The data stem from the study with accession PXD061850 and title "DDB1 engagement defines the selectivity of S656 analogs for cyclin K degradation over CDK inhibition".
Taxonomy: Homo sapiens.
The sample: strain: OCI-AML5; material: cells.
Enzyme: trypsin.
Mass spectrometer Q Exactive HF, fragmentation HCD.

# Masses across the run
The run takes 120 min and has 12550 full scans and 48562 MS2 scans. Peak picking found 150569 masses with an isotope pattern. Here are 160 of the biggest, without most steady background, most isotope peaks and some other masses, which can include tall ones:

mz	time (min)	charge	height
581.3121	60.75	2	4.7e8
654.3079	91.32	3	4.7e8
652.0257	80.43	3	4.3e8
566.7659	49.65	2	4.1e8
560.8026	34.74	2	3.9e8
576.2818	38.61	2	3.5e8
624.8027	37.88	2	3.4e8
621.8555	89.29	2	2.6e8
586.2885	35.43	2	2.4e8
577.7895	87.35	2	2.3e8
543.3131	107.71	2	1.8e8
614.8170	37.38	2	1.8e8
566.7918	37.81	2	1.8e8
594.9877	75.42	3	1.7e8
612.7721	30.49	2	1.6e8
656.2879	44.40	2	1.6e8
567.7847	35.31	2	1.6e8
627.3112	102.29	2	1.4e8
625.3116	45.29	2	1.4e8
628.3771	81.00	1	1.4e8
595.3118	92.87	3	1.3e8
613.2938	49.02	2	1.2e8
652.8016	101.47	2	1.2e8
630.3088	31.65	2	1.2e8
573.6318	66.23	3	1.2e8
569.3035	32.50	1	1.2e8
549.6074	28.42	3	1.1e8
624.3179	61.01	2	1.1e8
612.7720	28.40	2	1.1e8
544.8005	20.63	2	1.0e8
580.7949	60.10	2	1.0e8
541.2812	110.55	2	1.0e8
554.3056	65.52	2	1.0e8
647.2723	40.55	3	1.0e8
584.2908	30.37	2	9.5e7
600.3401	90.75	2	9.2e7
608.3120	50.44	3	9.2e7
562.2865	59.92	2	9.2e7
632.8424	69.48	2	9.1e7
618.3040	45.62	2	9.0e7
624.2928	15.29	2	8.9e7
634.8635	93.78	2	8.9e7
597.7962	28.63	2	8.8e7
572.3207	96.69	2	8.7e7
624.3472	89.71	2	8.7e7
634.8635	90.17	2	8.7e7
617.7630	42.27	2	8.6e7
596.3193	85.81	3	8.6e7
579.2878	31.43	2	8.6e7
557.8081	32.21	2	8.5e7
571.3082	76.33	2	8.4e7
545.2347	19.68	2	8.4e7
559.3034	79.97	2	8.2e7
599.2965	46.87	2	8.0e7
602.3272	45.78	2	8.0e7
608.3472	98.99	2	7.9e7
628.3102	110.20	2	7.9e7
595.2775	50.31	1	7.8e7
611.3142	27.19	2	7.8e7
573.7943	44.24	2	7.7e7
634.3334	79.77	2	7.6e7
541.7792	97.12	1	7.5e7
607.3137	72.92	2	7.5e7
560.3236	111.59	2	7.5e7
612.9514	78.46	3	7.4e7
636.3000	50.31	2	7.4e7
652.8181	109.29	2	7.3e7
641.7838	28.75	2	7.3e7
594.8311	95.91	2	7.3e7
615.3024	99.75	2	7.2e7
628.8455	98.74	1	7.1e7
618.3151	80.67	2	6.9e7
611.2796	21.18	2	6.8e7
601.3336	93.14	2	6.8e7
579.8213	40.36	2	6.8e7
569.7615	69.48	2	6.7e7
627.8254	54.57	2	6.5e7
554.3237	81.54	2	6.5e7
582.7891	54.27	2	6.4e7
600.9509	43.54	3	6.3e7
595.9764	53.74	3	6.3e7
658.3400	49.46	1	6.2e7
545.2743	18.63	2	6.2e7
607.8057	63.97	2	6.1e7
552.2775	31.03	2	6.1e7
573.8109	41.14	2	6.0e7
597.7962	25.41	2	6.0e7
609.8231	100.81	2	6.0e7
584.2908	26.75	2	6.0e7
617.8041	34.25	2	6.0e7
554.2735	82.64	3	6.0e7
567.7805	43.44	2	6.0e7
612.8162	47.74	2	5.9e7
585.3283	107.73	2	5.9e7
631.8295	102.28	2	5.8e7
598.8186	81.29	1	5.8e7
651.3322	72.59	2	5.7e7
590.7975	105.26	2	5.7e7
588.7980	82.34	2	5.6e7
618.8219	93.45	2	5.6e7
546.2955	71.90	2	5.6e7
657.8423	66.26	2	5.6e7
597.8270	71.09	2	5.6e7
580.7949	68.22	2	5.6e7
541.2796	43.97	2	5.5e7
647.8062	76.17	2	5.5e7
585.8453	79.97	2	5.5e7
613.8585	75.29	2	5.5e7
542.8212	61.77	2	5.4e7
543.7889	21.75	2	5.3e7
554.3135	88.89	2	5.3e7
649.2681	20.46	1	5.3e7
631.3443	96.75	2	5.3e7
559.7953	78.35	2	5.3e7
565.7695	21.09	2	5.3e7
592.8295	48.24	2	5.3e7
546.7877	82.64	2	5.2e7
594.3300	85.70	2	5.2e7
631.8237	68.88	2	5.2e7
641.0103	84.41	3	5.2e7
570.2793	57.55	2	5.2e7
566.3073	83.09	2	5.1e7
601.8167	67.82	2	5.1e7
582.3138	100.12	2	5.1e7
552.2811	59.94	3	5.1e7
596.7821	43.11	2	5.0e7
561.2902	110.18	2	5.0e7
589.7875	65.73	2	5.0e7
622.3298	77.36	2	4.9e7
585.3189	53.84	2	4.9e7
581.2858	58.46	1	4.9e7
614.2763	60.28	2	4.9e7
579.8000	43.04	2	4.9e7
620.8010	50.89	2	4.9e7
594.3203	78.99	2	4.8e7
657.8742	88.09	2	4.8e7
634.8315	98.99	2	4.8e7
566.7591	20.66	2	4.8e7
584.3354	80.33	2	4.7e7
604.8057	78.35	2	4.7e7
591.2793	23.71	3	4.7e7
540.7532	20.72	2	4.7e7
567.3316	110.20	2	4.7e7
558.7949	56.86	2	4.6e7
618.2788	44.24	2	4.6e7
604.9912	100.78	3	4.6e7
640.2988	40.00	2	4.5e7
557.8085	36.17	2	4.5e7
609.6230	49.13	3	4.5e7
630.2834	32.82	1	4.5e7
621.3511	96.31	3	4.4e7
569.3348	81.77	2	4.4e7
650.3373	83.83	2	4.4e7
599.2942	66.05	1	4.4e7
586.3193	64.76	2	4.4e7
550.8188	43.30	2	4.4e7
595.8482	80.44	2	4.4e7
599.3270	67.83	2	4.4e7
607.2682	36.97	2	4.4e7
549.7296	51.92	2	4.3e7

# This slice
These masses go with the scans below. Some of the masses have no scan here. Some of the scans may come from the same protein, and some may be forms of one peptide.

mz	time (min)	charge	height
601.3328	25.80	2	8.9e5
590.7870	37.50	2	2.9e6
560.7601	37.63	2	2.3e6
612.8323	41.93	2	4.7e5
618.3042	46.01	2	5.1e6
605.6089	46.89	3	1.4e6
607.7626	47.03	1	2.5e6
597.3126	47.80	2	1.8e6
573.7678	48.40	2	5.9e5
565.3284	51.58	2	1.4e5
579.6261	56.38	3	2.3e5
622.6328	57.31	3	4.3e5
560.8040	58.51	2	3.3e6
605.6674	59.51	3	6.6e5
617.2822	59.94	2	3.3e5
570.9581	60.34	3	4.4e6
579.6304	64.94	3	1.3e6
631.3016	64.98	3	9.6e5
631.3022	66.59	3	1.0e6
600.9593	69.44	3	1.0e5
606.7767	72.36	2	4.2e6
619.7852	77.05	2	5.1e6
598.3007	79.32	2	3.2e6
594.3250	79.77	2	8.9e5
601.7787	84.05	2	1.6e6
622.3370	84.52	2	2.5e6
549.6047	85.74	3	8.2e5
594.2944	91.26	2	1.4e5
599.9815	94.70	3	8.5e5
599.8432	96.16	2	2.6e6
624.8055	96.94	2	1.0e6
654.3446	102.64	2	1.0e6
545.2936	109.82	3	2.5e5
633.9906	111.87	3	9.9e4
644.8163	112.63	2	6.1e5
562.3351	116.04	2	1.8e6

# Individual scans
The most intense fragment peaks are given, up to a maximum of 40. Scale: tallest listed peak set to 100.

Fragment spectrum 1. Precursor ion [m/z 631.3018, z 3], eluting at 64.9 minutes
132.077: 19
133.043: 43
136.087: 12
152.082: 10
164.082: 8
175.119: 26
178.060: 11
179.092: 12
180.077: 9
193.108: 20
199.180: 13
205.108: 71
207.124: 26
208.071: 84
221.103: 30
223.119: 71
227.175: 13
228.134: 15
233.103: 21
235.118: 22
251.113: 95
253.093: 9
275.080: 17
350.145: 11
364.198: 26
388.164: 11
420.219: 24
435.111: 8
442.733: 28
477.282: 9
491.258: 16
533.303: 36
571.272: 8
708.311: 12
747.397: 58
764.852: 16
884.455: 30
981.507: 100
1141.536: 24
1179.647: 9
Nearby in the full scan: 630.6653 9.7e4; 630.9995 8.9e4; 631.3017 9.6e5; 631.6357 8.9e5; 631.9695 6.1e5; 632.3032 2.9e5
Assigned peaks: 175.119 = y1 +R; 420.219 = y4 +SGT; 533.303 = y5 +L; 747.397 = y7 +DV; 884.455 = y8 +H; 442.733 = y8^2; 981.507 = y9 +P; 491.258 = y9^2; 1141.536 = y10 +C(cam); 571.272 = y10^2; 708.311 = y12^2 +NC(cam); 764.852 = y13^2 +L; 251.113 = b2 +(+26)-SH; 364.198 = b3 +L; 477.282 = b4 +L; 233.103 = b2-H2O; 223.119 = a2; 199.180 = int LL-CO; 207.124 = int PH-CO; 227.175 = int LL; 228.134 = int LN; 235.118 = int PH; 253.093 = int HD; 275.080 = int NC(cam); 350.145 = int PHD; 388.164 = int LNC(cam); 435.111 = int NC(cam)C(cam); 133.043 = Imm-C(cam)
Possible identities:
- (+26)-SHLLNC(cam)C(cam)PHDVLSGTR [fairly high]

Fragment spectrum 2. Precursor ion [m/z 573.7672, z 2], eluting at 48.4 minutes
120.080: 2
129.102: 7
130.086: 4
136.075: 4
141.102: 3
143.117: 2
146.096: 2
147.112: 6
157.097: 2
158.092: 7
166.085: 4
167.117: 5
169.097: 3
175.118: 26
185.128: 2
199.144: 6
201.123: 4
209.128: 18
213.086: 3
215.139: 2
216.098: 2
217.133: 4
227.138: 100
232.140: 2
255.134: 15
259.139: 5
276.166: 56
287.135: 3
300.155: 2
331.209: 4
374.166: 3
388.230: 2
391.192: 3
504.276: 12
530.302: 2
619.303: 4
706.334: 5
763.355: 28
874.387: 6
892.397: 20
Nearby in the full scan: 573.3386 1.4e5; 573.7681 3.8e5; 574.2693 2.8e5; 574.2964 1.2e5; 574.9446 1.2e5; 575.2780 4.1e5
Assigned peaks: 175.118 = y1 +R; 276.166 = y2 +T; 391.192 = y3 +D; 504.276 = y4 +I; 619.303 = y5 +D; 706.334 = y6 +S; 763.355 = y7 +G; 892.397 = y8 +E; 255.134 = b2 +(+26)-DL; 158.092 = y1-NH3; 259.139 = y2-NH3; 374.166 = y3-NH3; 874.387 = y8-H2O; 227.138 = a2; 300.155 = int LEG
Possible identities:
- (+26)-DLEGSDIDTR [fairly high]

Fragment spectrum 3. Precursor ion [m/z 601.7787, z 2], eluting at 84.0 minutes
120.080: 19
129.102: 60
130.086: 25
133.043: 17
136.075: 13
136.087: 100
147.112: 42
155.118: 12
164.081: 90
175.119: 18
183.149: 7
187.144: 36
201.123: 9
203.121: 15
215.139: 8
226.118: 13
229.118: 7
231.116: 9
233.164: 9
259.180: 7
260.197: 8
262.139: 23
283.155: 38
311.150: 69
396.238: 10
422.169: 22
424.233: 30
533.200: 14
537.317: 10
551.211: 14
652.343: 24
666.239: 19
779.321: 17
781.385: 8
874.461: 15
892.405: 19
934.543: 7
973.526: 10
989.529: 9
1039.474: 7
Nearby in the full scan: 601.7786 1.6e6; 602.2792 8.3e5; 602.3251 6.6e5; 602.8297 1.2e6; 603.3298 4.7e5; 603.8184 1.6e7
Assigned peaks: 147.112 = y1 +K; 262.139 = y2 +D; 422.169 = y3 +C(cam); 551.211 = y4 +E; 666.239 = y5 +D; 779.321 = y6 +L; 892.405 = y7 +I; 1039.474 = y8 +F; 164.081 = b1 +(+26)-H; 311.150 = b2 +F; 424.233 = b3 +I; 537.317 = b4 +L; 652.343 = b5 +D; 781.385 = b6 +E; 129.102 = y1-H2O; 130.086 = y1-NH3; 533.200 = y4-H2O; 136.087 = a1; 283.155 = a2; 396.238 = a3; 201.123 = int LD-CO; 229.118 = int LD; 120.080 = Imm-F; 133.043 = Imm-C(cam)
Possible identities:
- (+26)-HFILDEC(cam)DK [fairly high]

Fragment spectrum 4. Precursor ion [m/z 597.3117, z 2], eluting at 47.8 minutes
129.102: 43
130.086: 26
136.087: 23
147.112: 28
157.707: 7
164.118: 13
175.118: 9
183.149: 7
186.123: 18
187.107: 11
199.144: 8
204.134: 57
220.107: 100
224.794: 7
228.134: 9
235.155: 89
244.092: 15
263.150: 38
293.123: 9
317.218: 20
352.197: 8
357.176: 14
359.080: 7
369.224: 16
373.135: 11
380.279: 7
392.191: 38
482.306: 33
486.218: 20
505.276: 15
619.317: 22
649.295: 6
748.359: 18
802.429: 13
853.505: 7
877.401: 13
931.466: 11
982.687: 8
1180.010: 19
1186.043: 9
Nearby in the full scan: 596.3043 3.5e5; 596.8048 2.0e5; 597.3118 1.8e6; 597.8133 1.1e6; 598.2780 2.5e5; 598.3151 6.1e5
Assigned peaks: 147.112 = y1 +K; 204.134 = y2 +G; 317.218 = y3 +I; 802.429 = y7; 931.466 = y8 +E; 263.150 = b2 +(+26)-VH; 392.191 = b3 +E; 505.276 = b4 +L; 619.317 = b5 +N; 748.359 = b6 +E; 877.401 = b7 +E; 129.102 = y1-H2O; 130.086 = y1-NH3; 186.123 = y2-H2O; 187.107 = y2-NH3; 235.155 = a2; 228.134 = int LN; 244.092 = int NE; 357.176 = int ELN; 373.135 = int NEE; 486.218 = int ELNE
Possible identities:
- (+26)-VHELNEEIGK [fairly high]

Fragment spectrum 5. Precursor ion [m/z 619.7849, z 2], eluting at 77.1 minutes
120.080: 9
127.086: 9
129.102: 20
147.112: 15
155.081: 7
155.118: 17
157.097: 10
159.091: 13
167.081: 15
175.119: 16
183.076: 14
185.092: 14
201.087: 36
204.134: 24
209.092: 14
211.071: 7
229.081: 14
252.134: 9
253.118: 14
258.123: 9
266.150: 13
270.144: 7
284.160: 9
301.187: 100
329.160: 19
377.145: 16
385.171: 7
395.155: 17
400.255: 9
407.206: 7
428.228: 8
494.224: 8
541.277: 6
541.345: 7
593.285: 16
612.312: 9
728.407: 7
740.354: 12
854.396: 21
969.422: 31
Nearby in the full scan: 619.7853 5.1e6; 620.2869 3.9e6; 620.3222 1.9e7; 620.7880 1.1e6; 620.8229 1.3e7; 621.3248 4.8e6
Assigned peaks: 175.119 = y1 +R; 407.206 = y3 +MT; 593.285 = y4 +W; 740.354 = y5 +F; 854.396 = y6 +N; 969.422 = y7 +D; 270.144 = b2 +(+26)-DK; 385.171 = b3 +D; 252.134 = b2-H2O; 253.118 = b2-NH3; 377.145 = int DNF; 120.080 = Imm-F; 159.091 = Imm-W
Possible identities:
- (+26)-DKDNFWMTR [fairly high]

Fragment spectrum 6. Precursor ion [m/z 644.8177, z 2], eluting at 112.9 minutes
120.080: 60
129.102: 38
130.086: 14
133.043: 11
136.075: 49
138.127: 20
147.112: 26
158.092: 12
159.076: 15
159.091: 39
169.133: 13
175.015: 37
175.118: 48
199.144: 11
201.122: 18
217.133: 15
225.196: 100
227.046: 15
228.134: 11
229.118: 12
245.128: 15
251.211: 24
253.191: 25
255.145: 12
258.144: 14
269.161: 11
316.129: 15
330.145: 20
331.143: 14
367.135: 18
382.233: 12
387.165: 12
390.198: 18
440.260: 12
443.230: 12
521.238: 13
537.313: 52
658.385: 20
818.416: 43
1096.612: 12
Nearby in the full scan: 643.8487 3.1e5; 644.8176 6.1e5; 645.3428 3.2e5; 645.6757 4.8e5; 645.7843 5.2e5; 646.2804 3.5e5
Assigned peaks: 147.112 = y1 +K; 390.198 = y3 +NE; 521.238 = y4 +M; 253.191 = b2 +(+26)-IL; 382.233 = b3 +E; 129.102 = y1-H2O; 130.086 = y1-NH3; 258.144 = y2-H2O; 225.196 = a2; 387.165 = int EAW; 159.091 = Imm-W
Possible identities:
- (+26)-ILEAWEMNEK [fairly high]

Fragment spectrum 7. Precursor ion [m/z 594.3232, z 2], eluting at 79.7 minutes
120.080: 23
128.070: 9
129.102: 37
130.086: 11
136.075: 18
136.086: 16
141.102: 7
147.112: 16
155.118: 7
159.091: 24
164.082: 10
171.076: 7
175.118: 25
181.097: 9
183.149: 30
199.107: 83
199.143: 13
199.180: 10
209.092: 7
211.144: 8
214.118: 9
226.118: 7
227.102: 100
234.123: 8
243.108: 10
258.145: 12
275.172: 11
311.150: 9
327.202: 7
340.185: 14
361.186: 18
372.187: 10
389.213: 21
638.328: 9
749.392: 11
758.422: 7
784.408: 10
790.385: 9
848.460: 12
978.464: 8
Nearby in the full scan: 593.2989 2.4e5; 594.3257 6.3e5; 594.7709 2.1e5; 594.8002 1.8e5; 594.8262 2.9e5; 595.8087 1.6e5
Assigned peaks: 147.112 = y1 +K; 275.172 = y2 +Q; 389.213 = y3 +N; 749.392 = y6 +NFV; 848.460 = y7 +V; 227.102 = b2 +(+26)-EA; 340.185 = b3 +I; 129.102 = y1-H2O; 130.086 = y1-NH3; 258.145 = y2-NH3; 372.187 = y3-NH3; 209.092 = b2-H2O; 128.070 = a1; 199.107 = a2; 214.118 = int VN; 243.108 = int NQ; 327.202 = int IVN; 361.186 = int VNF; 120.080 = Imm-F
Possible identities:
- (+26)-EAIVNFVNQK [fairly high]

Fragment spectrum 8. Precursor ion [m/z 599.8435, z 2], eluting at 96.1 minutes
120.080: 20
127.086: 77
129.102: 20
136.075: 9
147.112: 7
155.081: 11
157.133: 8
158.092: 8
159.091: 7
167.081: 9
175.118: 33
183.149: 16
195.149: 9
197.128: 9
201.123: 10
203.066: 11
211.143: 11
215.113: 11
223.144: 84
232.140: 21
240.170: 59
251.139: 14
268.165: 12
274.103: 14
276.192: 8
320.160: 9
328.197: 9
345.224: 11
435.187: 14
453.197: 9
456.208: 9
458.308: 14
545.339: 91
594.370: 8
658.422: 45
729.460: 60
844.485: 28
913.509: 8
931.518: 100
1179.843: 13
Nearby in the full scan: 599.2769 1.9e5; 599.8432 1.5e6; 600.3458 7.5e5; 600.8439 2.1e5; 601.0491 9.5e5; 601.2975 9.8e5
Assigned peaks: 175.118 = y1 +R; 232.140 = y2 +G; 345.224 = y3 +I; 458.308 = y4 +I; 545.339 = y5 +S; 658.422 = y6 +I; 729.460 = y7 +A; 844.485 = y8 +D; 931.518 = y9 +S; 155.081 = b1 +(+26)-Q; 268.165 = b2 +L; 158.092 = y1-NH3; 215.113 = y2-NH3; 328.197 = y3-NH3; 913.509 = y9-H2O; 251.139 = b2-NH3; 453.197 = b4-NH3; 127.086 = a1; 240.170 = a2; 201.123 = int LS; 203.066 = int SD; 274.103 = int SDA
Possible identities:
- (+26)-QLSDAISIIGR [fairly high]

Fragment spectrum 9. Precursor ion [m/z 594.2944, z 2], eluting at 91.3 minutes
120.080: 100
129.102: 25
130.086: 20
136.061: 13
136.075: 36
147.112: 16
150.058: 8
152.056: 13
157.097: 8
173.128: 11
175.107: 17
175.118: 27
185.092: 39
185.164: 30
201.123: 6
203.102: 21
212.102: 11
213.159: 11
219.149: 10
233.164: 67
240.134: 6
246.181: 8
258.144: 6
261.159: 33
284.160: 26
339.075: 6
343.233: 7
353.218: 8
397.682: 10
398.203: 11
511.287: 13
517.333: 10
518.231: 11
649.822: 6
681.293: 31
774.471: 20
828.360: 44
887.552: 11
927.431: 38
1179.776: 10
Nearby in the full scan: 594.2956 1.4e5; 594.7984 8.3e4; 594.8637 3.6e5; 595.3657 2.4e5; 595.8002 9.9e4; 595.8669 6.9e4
Assigned peaks: 175.118 = y1 +R; 518.231 = y4 +NND; 681.293 = y5 +Y; 828.360 = y6 +F; 927.431 = y7 +V; 261.159 = b2 +FL; 233.164 = a2; 185.164 = int LV-CO; 213.159 = int LV; 120.080 = Imm-F; 136.075 = Imm-Y
Possible identities:
- FLVFYNNDR [high]

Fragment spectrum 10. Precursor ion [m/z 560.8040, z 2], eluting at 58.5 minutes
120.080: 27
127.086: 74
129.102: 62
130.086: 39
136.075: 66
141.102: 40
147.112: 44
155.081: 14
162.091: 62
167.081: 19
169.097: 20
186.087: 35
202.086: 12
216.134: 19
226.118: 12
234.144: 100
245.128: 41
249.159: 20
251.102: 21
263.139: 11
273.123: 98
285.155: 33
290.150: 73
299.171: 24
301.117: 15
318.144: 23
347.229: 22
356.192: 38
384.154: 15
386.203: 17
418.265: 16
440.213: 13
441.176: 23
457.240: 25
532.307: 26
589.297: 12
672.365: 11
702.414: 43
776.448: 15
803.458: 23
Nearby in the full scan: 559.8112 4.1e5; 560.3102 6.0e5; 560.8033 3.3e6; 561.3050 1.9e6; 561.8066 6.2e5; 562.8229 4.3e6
Assigned peaks: 147.112 = y1 +K; 234.144 = y2 +S; 347.229 = y3 +I; 418.265 = y4 +A; 532.307 = y5 +N; 702.414 = y7 +GI; 803.458 = y8 +T; 155.081 = b1 +(+26)-Q; 318.144 = b2 +Y; 589.297 = b5 +TGI; 129.102 = y1-H2O; 130.086 = y1-NH3; 216.134 = y2-H2O; 301.117 = b2-NH3; 127.086 = a1; 290.150 = a2; 186.087 = int NA; 285.155 = int GIN; 299.171 = int INA; 356.192 = int GINA; 386.203 = int TGIN; 136.075 = Imm-Y
Possible identities:
- (+26)-QYTGINAISK [fairly high]

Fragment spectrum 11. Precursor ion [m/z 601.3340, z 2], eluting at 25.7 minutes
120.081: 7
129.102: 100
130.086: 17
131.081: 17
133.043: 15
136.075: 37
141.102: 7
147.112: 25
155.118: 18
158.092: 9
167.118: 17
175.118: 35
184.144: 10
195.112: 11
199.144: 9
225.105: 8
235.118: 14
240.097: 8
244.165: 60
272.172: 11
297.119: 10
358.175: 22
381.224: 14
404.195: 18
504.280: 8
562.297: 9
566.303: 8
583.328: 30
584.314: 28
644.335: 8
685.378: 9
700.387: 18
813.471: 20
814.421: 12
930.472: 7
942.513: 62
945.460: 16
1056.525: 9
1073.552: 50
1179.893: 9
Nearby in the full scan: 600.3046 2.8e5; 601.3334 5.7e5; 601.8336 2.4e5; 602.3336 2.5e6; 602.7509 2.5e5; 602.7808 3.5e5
Assigned peaks: 147.112 = y1 +K; 381.224 = y3 +PH; 700.387 = y5 +YR; 813.471 = y6 +I; 942.513 = y7 +E; 1073.552 = y8 +M; 129.102 = y1-H2O; 130.086 = y1-NH3; 1056.525 = y8-NH3; 562.297 = int EIYR; 136.075 = Imm-Y
Possible identities:
- KMEIYRPHK [fairly high]

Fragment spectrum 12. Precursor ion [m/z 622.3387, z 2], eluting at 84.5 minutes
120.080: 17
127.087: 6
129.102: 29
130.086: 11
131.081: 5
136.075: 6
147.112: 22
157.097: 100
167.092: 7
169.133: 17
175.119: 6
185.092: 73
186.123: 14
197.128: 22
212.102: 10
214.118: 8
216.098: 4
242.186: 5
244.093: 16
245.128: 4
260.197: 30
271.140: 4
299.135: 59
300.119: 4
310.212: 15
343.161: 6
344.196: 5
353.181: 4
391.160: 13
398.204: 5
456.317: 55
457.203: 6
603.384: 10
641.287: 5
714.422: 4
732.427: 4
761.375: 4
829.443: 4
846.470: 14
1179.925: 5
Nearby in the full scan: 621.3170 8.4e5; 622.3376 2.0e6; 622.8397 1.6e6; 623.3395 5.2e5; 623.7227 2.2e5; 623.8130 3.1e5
Assigned peaks: 147.112 = y1 +K; 260.197 = y2 +L; 456.317 = y4 +PV; 603.384 = y5 +F; 732.427 = y6 +E; 846.470 = y7 +N; 185.092 = b2 +(+26)-SA; 299.135 = b3 +N; 398.204 = b4 +V; 641.287 = b6 +NE; 129.102 = y1-H2O; 130.086 = y1-NH3; 242.186 = y2-H2O; 714.422 = y6-H2O; 829.443 = y7-NH3; 157.097 = a2; 271.140 = a3; 169.133 = int PV-CO; 186.123 = int NV-CO; 197.128 = int PV; 214.118 = int NV; 216.098 = int NE-CO; 244.093 = int NE; 245.128 = int FP; 310.212 = int PVL; 343.161 = int VNE; 344.196 = int FPV; 391.160 = int NEF; 457.203 = int NVNE; 120.080 = Imm-F
Possible identities:
- (+26)-SANVNEFPVLK [fairly high]

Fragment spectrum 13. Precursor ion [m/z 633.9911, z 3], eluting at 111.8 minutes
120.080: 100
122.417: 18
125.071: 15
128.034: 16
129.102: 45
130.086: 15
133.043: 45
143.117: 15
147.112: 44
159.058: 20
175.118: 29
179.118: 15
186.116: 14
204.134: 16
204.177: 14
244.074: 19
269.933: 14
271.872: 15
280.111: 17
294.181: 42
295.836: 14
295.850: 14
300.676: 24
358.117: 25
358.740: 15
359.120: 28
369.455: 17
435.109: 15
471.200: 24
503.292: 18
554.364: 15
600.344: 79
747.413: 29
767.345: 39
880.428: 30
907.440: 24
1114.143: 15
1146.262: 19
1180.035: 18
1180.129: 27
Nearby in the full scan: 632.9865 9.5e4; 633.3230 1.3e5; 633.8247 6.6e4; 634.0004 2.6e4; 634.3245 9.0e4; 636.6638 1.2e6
Assigned peaks: 175.118 = y1 +R; 503.292 = y4 +SLQ; 600.344 = y5 +P; 300.676 = y5^2; 747.413 = y6 +F; 907.440 = y7 +C(cam); 767.345 = b7; 880.428 = b8 +I; 120.080 = Imm-F; 133.043 = Imm-C(cam)
Possible identities:
- AWEHSVGIIC(cam)FPSLQR [fairly high]

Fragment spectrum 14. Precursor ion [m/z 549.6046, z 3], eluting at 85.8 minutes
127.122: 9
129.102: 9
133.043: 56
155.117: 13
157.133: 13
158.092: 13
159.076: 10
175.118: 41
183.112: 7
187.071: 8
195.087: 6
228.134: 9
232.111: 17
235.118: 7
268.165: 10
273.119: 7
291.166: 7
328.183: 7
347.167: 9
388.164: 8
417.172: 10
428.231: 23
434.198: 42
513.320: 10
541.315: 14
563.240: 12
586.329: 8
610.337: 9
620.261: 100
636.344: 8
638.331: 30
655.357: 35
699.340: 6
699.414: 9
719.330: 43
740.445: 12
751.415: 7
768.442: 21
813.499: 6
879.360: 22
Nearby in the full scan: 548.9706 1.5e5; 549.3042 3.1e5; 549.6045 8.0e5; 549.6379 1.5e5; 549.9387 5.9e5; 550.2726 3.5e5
Assigned peaks: 175.118 = y1 +R; 347.167 = y3 +GD; 434.198 = y4 +S; 563.240 = y5 +E; 620.261 = y6 +G; 719.330 = y7 +V; 879.360 = y8 +C(cam); 155.117 = b1 +(+26)-K; 428.231 = b3 +LC(cam); 541.315 = b4 +L; 655.357 = b5 +N; 328.183 = b5^2; 768.442 = b6 +I; 158.092 = y1-NH3; 273.119 = y2-NH3; 417.172 = y4-NH3; 638.331 = b5-NH3; 751.415 = b6-NH3; 127.122 = a1; 513.320 = a4; 740.445 = a6; 159.076 = int GE-CO; 187.071 = int GE; 228.134 = int LN; 388.164 = int C(cam)LN; 133.043 = Imm-C(cam)
Possible identities:
- (+26)-KLC(cam)LNIC(cam)VGESGDR [fairly high]

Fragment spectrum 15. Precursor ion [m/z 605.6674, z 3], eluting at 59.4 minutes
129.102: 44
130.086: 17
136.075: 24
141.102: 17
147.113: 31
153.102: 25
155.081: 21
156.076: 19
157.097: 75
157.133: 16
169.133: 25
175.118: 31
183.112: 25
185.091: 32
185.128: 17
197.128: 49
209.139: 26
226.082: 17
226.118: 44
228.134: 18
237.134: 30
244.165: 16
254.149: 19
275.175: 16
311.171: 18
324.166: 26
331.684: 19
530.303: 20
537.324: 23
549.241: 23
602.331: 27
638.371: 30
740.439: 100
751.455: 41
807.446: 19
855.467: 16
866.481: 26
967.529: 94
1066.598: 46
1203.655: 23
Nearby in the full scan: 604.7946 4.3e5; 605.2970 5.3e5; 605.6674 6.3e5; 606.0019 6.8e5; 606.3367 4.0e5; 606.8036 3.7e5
Assigned peaks: 147.113 = y1 +K; 244.165 = y2 +P; 537.324 = y4 +HR; 638.371 = y5 +T; 751.455 = y6 +L; 866.481 = y7 +D; 967.529 = y8 +T; 1066.598 = y9 +V; 1203.655 = y10 +H; 602.331 = y10^2; 185.091 = b2 +SP; 129.102 = y1-H2O; 130.086 = y1-NH3; 807.446 = y14-NH3^2; 855.467 = y15-H2O^2; 157.097 = a2; 209.139 = int VH-CO; 226.118 = int PQ; 237.134 = int VH; 324.166 = int SVH
Possible identities:
- SPQLSVHVTDLTHRPK [high]

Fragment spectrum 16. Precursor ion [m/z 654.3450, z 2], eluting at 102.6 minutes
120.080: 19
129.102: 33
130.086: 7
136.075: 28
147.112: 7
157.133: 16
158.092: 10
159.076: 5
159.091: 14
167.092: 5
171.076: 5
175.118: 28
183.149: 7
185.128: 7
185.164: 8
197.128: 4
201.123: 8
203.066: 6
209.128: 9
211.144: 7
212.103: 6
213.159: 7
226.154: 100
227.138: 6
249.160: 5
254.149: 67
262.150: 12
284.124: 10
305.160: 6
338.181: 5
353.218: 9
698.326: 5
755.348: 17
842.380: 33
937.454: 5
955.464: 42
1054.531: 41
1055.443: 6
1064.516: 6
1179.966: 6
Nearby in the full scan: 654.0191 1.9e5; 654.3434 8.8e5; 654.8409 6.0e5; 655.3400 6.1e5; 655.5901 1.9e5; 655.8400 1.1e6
Assigned peaks: 175.118 = y1 +R; 698.326 = y6; 755.348 = y7 +G; 842.380 = y8 +S; 955.464 = y9 +L; 1054.531 = y10 +V; 254.149 = b2 +(+26)-NI; 353.218 = b3 +V; 158.092 = y1-NH3; 305.160 = y2-NH3; 937.454 = y9-H2O; 226.154 = a2; 185.164 = int IV-CO; 201.123 = int LS; 213.159 = int IV; 120.080 = Imm-F
Possible identities:
- (+26)-NIVLSGGSTMFR [fairly high]

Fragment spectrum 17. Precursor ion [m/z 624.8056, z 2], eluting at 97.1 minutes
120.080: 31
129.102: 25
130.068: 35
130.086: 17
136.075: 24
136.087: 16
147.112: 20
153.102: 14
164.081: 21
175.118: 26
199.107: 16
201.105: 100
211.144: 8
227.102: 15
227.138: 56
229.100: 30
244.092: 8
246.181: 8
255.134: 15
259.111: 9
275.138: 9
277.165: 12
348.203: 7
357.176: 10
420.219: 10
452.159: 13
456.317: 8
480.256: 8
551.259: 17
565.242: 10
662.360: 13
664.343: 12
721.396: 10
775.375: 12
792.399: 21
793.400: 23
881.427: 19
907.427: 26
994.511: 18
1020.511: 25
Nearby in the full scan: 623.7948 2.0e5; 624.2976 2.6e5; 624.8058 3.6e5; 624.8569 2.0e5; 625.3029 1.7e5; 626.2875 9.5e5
Assigned peaks: 175.118 = y1 +R; 420.219 = y4 +GTS; 551.259 = y5 +M; 664.343 = y6 +L; 792.399 = y7 +Q; 907.427 = y8 +D; 1020.511 = y9 +L; 229.100 = b2 +(+26)-AM; 775.375 = y7-NH3; 201.105 = a2; 357.176 = int LDQ
Possible identities:
- (+26)-AMLDQLMGTSR [medium]

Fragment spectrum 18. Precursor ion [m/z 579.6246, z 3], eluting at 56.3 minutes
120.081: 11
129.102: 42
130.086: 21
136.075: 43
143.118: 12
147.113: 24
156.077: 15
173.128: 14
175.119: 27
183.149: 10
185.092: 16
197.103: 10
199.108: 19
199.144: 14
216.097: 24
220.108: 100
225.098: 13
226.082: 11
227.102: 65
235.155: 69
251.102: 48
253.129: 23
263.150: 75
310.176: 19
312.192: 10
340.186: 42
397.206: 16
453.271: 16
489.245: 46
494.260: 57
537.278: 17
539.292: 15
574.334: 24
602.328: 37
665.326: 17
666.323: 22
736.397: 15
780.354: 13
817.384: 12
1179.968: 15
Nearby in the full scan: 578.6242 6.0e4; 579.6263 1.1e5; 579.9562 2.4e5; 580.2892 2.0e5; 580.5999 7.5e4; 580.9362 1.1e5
Assigned peaks: 147.113 = y1 +K; 310.176 = y2 +Y; 397.206 = y3 +S; 199.108 = y3^2; 494.260 = y4 +P; 665.326 = y6 +GN; 263.150 = b2 +(+26)-VH; 489.245 = b4 +PE; 602.328 = b5 +I; 129.102 = y1-H2O; 130.086 = y1-NH3; 235.155 = a2; 574.334 = a5; 185.092 = int PS; 227.102 = int PE; 251.102 = int SY; 340.186 = int PEI; 453.271 = int PEII; 136.075 = Imm-Y
Possible identities:
- (+26)-VHPEIINENGNPSYK [fairly high]

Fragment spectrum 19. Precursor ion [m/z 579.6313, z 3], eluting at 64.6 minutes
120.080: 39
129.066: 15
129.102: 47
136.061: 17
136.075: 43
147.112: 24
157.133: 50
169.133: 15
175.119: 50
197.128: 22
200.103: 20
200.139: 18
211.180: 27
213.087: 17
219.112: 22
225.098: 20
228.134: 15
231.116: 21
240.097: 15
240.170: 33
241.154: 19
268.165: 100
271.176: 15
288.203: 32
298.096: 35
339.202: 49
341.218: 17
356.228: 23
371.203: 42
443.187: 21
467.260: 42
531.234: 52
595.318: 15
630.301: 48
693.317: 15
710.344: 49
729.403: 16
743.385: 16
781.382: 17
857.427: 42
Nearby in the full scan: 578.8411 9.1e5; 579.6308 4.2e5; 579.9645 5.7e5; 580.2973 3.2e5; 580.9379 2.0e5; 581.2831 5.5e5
Assigned peaks: 147.112 = y1 +K; 371.203 = y3 +HS; 531.234 = y4 +C(cam); 630.301 = y5 +V; 743.385 = y6 +I; 857.427 = y7 +N; 268.165 = b2 +(+26)-LQ; 339.202 = b3 +A; 467.260 = b4 +Q; 595.318 = b5 +Q; 710.344 = b6 +D; 781.382 = b7 +A; 129.102 = y1-H2O; 693.317 = b6-NH3; 240.170 = a2; 200.103 = int QA; 200.139 = int NI-CO; 225.098 = int HS; 228.134 = int NI; 298.096 = int C(cam)H; 443.187 = int AQQD
Possible identities:
- (+26)-LQAQQDAVNIVC(cam)HSK [fairly high]

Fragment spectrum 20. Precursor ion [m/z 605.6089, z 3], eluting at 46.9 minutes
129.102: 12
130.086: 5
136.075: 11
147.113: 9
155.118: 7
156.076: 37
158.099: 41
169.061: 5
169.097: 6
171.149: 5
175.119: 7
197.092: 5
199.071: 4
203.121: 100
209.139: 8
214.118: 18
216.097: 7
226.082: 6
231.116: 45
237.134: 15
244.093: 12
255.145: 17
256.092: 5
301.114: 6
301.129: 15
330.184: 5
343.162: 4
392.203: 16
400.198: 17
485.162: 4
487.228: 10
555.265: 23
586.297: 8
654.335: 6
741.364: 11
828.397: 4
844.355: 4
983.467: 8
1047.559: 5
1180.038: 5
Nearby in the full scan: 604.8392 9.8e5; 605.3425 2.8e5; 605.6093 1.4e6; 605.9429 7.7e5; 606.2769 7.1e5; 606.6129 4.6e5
Assigned peaks: 156.076 = y1 +H; 255.145 = y2 +V; 392.203 = y3 +H; 555.265 = y4 +Y; 654.335 = y5 +V; 741.364 = y6 +S; 983.467 = y9 +GGQ; 231.116 = b2 +MV; 330.184 = b3 +V; 237.134 = y2-H2O; 203.121 = a2; 214.118 = int VN; 216.097 = int QS; 226.082 = int NE-H2O; 244.093 = int NE; 301.114 = int NEG; 301.129 = int YH; 343.162 = int VNE; 400.198 = int VYH; 487.228 = int SVYH; 136.075 = Imm-Y
Possible identities:
- MVVNEGSDGGQSVYHVH [high]

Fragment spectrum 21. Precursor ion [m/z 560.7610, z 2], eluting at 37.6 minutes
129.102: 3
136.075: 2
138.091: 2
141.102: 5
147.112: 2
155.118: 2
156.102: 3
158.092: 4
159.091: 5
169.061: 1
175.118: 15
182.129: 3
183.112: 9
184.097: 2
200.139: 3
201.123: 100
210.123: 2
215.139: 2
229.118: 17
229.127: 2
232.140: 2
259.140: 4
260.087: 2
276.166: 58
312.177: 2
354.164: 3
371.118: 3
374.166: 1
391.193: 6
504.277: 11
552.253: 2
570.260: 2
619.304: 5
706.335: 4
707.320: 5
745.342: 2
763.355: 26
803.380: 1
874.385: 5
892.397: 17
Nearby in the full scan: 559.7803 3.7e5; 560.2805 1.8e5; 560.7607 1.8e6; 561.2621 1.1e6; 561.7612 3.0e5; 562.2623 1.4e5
Compared with scan 2, this peptide measures about 26.01 Da lighter. Shared peaks include that scan's y1, y2, y3, y4, y5, y6, y7 and y8. Shifted by that mass: scan 2's b2 to 229.118.
Assigned peaks: 175.118 = y1 +R; 276.166 = y2 +T; 391.193 = y3 +D; 504.277 = y4 +I; 619.304 = y5 +D; 706.335 = y6 +S; 763.355 = y7 +G; 892.397 = y8 +E; 229.118 = b2 +DL; 158.092 = y1-NH3; 259.140 = y2-NH3; 374.166 = y3-NH3; 745.342 = y7-H2O; 874.385 = y8-H2O; 201.123 = a2; 260.087 = int GSD
Possible identities:
- DLEGSDIDTR [high]

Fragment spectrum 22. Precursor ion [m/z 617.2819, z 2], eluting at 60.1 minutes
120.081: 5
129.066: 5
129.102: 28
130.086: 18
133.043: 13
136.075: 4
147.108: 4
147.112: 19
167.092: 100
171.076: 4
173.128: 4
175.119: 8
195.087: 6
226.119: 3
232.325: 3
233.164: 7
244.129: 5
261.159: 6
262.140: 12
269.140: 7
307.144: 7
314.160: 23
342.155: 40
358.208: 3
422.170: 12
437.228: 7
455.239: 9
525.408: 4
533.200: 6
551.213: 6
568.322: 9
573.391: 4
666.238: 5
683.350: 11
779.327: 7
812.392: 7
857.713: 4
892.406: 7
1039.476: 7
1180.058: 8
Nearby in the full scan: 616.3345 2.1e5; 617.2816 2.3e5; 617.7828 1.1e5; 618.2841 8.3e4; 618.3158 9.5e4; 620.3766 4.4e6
Assigned peaks: 147.112 = y1 +K; 262.140 = y2 +D; 422.170 = y3 +C(cam); 551.213 = y4 +E; 666.238 = y5 +D; 779.327 = y6 +L; 892.406 = y7 +I; 1039.476 = y8 +F; 195.087 = b1 +(cam)-H; 342.155 = b2 +F; 455.239 = b3 +I; 568.322 = b4 +L; 683.350 = b5 +D; 812.392 = b6 +E; 129.102 = y1-H2O; 130.086 = y1-NH3; 244.129 = y2-H2O; 533.200 = y4-H2O; 437.228 = b3-H2O; 167.092 = a1; 314.160 = a2; 233.164 = int FI-CO; 261.159 = int FI; 120.081 = Imm-F; 133.043 = Imm-C(cam)
Possible identities:
- (cam)-HFILDEC(cam)DK [low]
- H(cam)FILDEC(cam)DK [low]
Too few site-determining ions to place the modification firmly.

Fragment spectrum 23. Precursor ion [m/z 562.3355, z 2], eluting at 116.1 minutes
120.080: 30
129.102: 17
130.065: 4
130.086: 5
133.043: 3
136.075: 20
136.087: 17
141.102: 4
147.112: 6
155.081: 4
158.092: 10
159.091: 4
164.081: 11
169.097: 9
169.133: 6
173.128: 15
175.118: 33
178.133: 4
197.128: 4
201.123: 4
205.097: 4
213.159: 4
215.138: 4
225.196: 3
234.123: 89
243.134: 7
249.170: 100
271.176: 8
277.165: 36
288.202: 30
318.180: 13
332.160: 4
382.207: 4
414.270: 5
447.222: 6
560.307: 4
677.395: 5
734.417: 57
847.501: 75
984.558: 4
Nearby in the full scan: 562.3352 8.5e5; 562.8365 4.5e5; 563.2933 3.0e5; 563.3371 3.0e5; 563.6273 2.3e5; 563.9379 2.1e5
Assigned peaks: 175.118 = y1 +R; 288.202 = y2 +I; 677.395 = y5 +FIE; 734.417 = y6 +G; 847.501 = y7 +L; 984.558 = y8 +H; 277.165 = b2 +(+26)-LH; 158.092 = y1-NH3; 271.176 = y2-NH3; 249.170 = a2; 205.097 = int GF; 215.138 = int IE-CO; 243.134 = int IE; 318.180 = int LGF; 447.222 = int GFIE; 120.080 = Imm-F
Possible identities:
- (+26)-LHLGFIEIR [fairly high]

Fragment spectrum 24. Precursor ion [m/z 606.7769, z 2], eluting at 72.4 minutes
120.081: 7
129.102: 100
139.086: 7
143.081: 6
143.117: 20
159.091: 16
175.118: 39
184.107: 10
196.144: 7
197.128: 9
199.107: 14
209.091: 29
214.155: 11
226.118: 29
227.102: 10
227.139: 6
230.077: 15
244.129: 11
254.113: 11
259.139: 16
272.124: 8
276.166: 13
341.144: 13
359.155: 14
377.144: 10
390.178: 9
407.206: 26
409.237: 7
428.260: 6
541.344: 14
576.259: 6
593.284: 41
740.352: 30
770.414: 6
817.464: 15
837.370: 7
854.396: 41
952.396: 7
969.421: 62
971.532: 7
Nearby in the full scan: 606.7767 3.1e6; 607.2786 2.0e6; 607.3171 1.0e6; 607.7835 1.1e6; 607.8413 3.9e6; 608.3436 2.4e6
Against scan 5, this peptide measures about 26.02 Da lighter. The peaks in common include that scan's y1, y3, y4, y5, y6 and y7. Shifted by that mass: that scan's b2 to 244.129, b3 to 359.155.
Assigned peaks: 175.118 = y1 +R; 276.166 = y2 +T; 407.206 = y3 +M; 593.284 = y4 +W; 740.352 = y5 +F; 854.396 = y6 +N; 969.421 = y7 +D; 244.129 = b2 +DK; 359.155 = b3 +D; 259.139 = y2-NH3; 390.178 = y3-NH3; 576.259 = y4-NH3; 837.370 = y6-NH3; 952.396 = y7-NH3; 226.118 = b2-H2O; 227.102 = b2-NH3; 341.144 = b3-H2O; 230.077 = int DN; 377.144 = int DNF; 120.081 = Imm-F; 159.091 = Imm-W
Possible identities:
- DKDNFWMTR [high]

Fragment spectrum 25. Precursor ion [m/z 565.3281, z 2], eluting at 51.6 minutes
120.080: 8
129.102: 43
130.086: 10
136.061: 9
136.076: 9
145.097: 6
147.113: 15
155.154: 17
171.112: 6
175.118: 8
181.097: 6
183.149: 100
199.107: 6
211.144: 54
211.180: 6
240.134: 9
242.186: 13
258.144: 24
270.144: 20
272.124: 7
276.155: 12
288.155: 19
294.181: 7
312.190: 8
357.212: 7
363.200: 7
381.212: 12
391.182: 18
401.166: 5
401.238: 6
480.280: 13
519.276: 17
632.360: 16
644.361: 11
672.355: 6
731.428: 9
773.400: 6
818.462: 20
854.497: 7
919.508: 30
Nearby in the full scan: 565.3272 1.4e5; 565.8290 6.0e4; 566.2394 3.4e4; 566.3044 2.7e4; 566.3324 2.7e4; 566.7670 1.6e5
Assigned peaks: 147.113 = y1 +K; 276.155 = y2 +E; 391.182 = y3 +D; 519.276 = y4 +K; 632.360 = y5 +L; 731.428 = y6 +V; 818.462 = y7 +S; 919.508 = y8 +T; 211.144 = b2 +(+26)-LA; 312.190 = b3 +T; 854.497 = b8; 129.102 = y1-H2O; 130.086 = y1-NH3; 258.144 = y2-H2O; 357.212 = y6-H2O^2; 294.181 = b3-H2O; 381.212 = b4-H2O; 480.280 = b5-H2O; 183.149 = a2; 242.186 = int LK; 270.144 = int TSV-H2O; 288.155 = int TSV; 401.238 = int TSVL
Possible identities:
- (+26)-LATSVLKDEK [fairly high]

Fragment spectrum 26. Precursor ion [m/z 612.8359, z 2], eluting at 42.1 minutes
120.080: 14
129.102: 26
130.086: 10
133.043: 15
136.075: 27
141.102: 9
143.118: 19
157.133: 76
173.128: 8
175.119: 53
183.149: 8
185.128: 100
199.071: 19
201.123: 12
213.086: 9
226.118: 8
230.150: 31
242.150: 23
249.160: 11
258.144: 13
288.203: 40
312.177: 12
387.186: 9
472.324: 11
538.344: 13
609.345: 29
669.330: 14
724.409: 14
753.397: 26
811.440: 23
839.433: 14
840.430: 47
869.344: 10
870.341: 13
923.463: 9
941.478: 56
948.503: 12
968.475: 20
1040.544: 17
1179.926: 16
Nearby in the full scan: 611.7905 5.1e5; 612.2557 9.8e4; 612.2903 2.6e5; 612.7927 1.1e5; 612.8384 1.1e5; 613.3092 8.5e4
Assigned peaks: 175.119 = y1 +R; 609.345 = y5; 753.397 = y7 +GS; 840.430 = y8 +S; 941.478 = y9 +T; 1040.544 = y10 +V; 185.128 = b2 +AL; 923.463 = y9-H2O; 157.133 = a2; 173.128 = int VT-CO; 201.123 = int VT
Possible identities:
- ALVTSGSPLHSR [high]
Looks chimeric with: YIHSADIIHR (2+), giving 312.177 = y2; 538.344 = y4; 724.409 = y6; 811.440 = y7; 948.503 = y8

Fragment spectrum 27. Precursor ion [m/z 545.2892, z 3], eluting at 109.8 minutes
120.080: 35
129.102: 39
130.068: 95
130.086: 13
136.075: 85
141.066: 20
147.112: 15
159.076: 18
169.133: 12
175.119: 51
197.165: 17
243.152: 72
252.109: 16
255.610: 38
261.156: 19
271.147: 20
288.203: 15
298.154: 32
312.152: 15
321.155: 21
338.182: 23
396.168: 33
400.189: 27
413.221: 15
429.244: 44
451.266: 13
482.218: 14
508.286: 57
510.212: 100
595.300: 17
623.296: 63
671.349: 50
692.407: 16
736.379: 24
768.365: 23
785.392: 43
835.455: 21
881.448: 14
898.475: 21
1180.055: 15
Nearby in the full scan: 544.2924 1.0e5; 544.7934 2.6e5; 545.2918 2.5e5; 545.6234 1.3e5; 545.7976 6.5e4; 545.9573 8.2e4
Assigned peaks: 175.119 = y1 +R; 338.182 = y2 +Y; 451.266 = y3 +L; 508.286 = y4 +G; 671.349 = y5 +Y; 785.392 = y6 +N; 898.475 = y7 +L; 396.168 = b3 +(+26)-MTH; 510.212 = b4 +N; 255.610 = b4^2; 623.296 = b5 +L; 312.152 = b5^2; 736.379 = b6 +L; 321.155 = y2-NH3; 768.365 = y6-NH3; 881.448 = y7-NH3; 130.068 = a1; 482.218 = a4; 595.300 = a5; 252.109 = int HN; 136.075 = Imm-Y
Possible identities:
- (+26)-MTHNLLLNYGLYR [fairly high]

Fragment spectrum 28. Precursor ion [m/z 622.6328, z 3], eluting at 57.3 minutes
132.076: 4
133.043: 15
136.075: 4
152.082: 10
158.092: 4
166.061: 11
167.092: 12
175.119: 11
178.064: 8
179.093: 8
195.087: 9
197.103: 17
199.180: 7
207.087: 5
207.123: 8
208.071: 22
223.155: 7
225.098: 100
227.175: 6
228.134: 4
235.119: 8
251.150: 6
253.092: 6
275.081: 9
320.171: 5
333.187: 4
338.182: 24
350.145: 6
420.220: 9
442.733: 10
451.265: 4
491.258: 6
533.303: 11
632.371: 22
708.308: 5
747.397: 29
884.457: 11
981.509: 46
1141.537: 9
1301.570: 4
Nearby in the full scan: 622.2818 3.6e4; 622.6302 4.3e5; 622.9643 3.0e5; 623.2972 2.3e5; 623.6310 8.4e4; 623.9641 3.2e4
Compared with scan 1, the neutral mass is about 26.01 Da lighter. Shared peaks include that scan's y5, y7, y8, y8^2, y9, y9^2, y10 and y12^2. Shifted by that mass: that scan's b3 to 338.182, b4 to 451.265.
Assigned peaks: 175.119 = y1 +R; 333.187 = y3 +GT; 420.220 = y4 +S; 533.303 = y5 +L; 632.371 = y6 +V; 747.397 = y7 +D; 884.457 = y8 +H; 442.733 = y8^2; 981.509 = y9 +P; 491.258 = y9^2; 1141.537 = y10 +C(cam); 1301.570 = y11 +C(cam); 708.308 = y12^2 +N; 225.098 = b2 +SH; 338.182 = b3 +L; 451.265 = b4 +L; 158.092 = y1-NH3; 207.087 = b2-H2O; 320.171 = b3-H2O; 197.103 = a2; 199.180 = int LL-CO; 207.123 = int PH-CO; 223.155 = int HL-CO; 227.175 = int LL; 228.134 = int LN; 235.119 = int PH; 251.150 = int HL; 253.092 = int HD; 275.081 = int NC(cam); 350.145 = int PHD; 133.043 = Imm-C(cam)
Possible identities:
- SHLLNC(cam)C(cam)PHDVLSGTR [high]

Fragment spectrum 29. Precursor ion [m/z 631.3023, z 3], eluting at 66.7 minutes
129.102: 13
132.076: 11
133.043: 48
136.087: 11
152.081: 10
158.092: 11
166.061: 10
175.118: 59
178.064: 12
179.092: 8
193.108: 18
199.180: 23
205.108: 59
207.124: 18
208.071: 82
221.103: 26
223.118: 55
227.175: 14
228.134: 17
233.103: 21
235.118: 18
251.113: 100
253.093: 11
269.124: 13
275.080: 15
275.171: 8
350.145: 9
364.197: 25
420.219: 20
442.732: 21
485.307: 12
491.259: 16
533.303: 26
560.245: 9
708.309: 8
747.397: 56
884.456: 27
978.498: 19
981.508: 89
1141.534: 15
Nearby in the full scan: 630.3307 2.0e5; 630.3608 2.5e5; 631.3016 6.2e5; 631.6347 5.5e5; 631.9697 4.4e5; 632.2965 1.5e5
The same precursor as scan 1, but 2 min later. The peaks in common include that scan's y5, y7, y8, y8^2, y9, y9^2, y10 and y12^2.
Assigned peaks: 175.118 = y1 +R; 420.219 = y4 +SGT; 533.303 = y5 +L; 747.397 = y7 +DV; 884.456 = y8 +H; 442.732 = y8^2; 981.508 = y9 +P; 491.259 = y9^2; 1141.534 = y10 +C(cam); 708.309 = y12^2 +NC(cam); 251.113 = b2 +(+26)-SH; 364.197 = b3 +L; 158.092 = y1-NH3; 233.103 = b2-H2O; 223.118 = a2; 199.180 = int LL-CO; 207.124 = int PH-CO; 227.175 = int LL; 228.134 = int LN; 235.118 = int PH; 253.093 = int HD; 275.080 = int NC(cam); 350.145 = int PHD; 133.043 = Imm-C(cam)
Possible identities:
- (+26)-SHLLNC(cam)C(cam)PHDVLSGTR [fairly high]

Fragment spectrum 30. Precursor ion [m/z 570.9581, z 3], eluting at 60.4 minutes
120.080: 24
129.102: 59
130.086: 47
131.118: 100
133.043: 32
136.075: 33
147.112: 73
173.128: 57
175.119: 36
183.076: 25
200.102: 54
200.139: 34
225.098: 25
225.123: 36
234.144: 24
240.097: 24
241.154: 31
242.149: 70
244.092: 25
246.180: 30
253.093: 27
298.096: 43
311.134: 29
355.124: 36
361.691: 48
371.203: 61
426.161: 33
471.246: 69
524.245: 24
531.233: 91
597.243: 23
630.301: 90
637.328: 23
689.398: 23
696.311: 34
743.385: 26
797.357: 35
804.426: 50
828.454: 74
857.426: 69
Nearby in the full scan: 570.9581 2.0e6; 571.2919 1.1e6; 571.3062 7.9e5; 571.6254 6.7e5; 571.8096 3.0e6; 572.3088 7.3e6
Compared with scan 19, this peptide measures about 26.02 Da lighter. Recurring here: scan 19's y1, y3, y4, y5, y6 and y7. Shifted by that mass: scan 19's b2 to 242.149.
Assigned peaks: 147.112 = y1 +K; 234.144 = y2 +S; 371.203 = y3 +H; 531.233 = y4 +C(cam); 630.301 = y5 +V; 743.385 = y6 +I; 857.426 = y7 +N; 242.149 = b2 +LQ; 129.102 = y1-H2O; 130.086 = y1-NH3; 225.123 = b2-NH3; 133.043 = Imm-C(cam)
Possible identities:
- LQAQQDAVNIVC(cam)HSK [high]
Looks chimeric with: SLHDALC(cam)VVK (2+), giving 246.180 = y2; 524.245 = b5; 637.328 = b6; 689.398 = y6; 797.357 = b7; 804.426 = y7

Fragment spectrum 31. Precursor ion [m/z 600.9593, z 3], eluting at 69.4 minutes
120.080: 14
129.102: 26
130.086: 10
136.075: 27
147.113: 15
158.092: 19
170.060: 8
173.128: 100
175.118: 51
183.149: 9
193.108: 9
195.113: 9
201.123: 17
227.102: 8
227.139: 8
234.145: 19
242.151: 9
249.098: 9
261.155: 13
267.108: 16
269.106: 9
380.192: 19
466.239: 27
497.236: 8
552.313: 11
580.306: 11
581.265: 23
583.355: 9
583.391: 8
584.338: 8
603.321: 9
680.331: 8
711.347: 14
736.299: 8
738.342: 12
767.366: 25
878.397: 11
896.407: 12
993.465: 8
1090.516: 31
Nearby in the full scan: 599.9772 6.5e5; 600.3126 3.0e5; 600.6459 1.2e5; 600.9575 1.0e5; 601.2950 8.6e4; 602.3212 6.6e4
Assigned peaks: 175.118 = y1 +R; 466.239 = y3 +QY; 581.265 = y4 +D; 680.331 = y5 +V; 767.366 = y6 +S; 896.407 = y7 +E; 993.465 = y8 +P; 497.236 = y8^2; 1090.516 = y9 +P; 201.123 = b2 +SI; 580.306 = b5 +IEH; 711.347 = b6 +M; 158.092 = y1-NH3; 878.397 = y7-H2O; 173.128 = a2; 552.313 = a5; 195.113 = int PP; 227.102 = int PE; 249.098 = int EH-H2O; 267.108 = int EH; 269.106 = int HM; 380.192 = int IEH; 136.075 = Imm-Y
Possible identities:
- SIIEHMPPESVDQYR [high]

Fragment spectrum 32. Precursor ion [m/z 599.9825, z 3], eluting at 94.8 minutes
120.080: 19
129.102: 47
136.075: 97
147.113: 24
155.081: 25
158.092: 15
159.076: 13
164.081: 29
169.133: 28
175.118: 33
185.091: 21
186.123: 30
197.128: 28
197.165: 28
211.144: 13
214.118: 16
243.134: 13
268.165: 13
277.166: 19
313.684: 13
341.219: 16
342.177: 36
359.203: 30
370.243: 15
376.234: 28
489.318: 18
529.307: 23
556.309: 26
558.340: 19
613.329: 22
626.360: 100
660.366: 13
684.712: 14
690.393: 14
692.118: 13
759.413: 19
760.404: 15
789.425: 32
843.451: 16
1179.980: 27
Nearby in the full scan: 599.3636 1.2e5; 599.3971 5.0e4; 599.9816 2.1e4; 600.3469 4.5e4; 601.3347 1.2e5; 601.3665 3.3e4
Assigned peaks: 175.118 = y1 +R; 359.203 = y3 +PS; 529.307 = y5 +GL; 626.360 = y6 +P; 313.684 = y6^2; 789.425 = y7 +Y; 164.081 = b1 +(+26)-H; 277.166 = b2 +I; 376.234 = b3 +V; 489.318 = b4 +L; 690.393 = b7 +SGG; 158.092 = y1-NH3; 342.177 = y3-NH3; 558.340 = b5-H2O; 759.413 = b8-H2O; 155.081 = int PG; 185.091 = int PS; 211.144 = int LP; 268.165 = int PGL; 136.075 = Imm-Y
Possible identities:
- (+26)-HIVLSGGSTMYPGLPSR [fairly high]

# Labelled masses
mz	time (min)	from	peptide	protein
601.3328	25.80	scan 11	KMEIYRPHK	HDAC1 (or a close relative)
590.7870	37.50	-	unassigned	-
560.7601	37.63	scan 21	DLEGSDIDTR	CSE1L
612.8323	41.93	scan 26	ALVTSGSPLHSR	WDFY4
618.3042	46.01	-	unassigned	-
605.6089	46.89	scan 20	MVVNEGSDGGQSVYHVH	HINT1
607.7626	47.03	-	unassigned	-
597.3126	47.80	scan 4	(+26)-VHELNEEIGK	LUC7L2 (or a close relative)
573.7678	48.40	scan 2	(+26)-DLEGSDIDTR	CSE1L
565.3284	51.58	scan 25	(+26)-LATSVLKDEK	CTR9
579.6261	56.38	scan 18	(+26)-VHPEIINENGNPSYK	TXNDC12
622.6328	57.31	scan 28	SHLLNC(cam)C(cam)PHDVLSGTR	LUC7L2
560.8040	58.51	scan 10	(+26)-QYTGINAISK	ACTR3
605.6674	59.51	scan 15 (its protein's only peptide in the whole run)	SPQLSVHVTDLTHRPK	CD33 (rests on one peptide)
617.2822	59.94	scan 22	(cam)-HFILDEC(cam)DK (site uncertain)	DDX39B
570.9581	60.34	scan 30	LQAQQDAVNIVC(cam)HSK	PSMD4
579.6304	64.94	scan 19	(+26)-LQAQQDAVNIVC(cam)HSK	PSMD4
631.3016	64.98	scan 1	(+26)-SHLLNC(cam)C(cam)PHDVLSGTR	LUC7L2
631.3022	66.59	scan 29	(+26)-SHLLNC(cam)C(cam)PHDVLSGTR	LUC7L2
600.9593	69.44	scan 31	SIIEHMPPESVDQYR	CSE1L
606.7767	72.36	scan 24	DKDNFWMTR	ACTR2
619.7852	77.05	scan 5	(+26)-DKDNFWMTR	ACTR2
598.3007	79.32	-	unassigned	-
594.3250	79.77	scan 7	(+26)-EAIVNFVNQK	PARVG
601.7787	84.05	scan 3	(+26)-HFILDEC(cam)DK	DDX39B
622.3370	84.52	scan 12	(+26)-SANVNEFPVLK	CSE1L
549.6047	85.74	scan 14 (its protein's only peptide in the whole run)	(+26)-KLC(cam)LNIC(cam)VGESGDR	RPL11 (rests on one peptide)
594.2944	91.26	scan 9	FLVFYNNDR	WDFY4
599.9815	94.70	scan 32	(+26)-HIVLSGGSTMYPGLPSR	ACTR2
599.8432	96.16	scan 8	(+26)-QLSDAISIIGR	CSE1L
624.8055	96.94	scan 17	(+26)-AMLDQLMGTSR (uncertain)	LUC7L2, if the peptide is right
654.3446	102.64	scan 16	(+26)-NIVLSGGSTMFR	ACTR3
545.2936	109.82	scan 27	(+26)-MTHNLLLNYGLYR	HDAC1 (or a close relative)
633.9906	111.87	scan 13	AWEHSVGIIC(cam)FPSLQR	WDFY4
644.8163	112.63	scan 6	(+26)-ILEAWEMNEK	PPP6R3
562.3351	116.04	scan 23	(+26)-LHLGFIEIR	LUC7L2

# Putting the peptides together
- Scans 1, 4, 23, 28 and 29: 3 peptides of Putative RNA-binding protein Luc7-like 2 (LUC7L2, Q9Y383). These scans cover residues 38-53, 126-135 and 214-222 of its 392 residues. 1 of the peptides could also come from a close relative. Scan 17 may belong here too.
- Scans 2, 8, 12, 21 and 31: 4 peptides of Exportin-2 (CSE1L, P55060). These scans cover residues 110-120, 373-382, 471-481 and 753-767 of its 971 residues.
- Scans 5, 24 and 32: 2 peptides of Actin-related protein 2 (ACTR2, P61160). These scans cover residues 300-316 and 367-375 of its 394 residues.
- Scans 9, 13 and 26: 3 peptides of WD repeat- and FYVE domain-containing protein 4 (WDFY4, Q6ZS81). These scans cover residues 79-94, 893-904 and 2494-2502 of its 3184 residues.
- Scans 10 and 16: 2 peptides of Actin-related protein 3 (ACTR3, P61158). These scans cover residues 255-264 and 318-329 of its 418 residues.
- Scans 11 and 27: 2 peptides of Histone deacetylase 1 (HDAC1, Q13547). These scans cover residues 37-58 of its 482 residues. Each could also come from a close relative.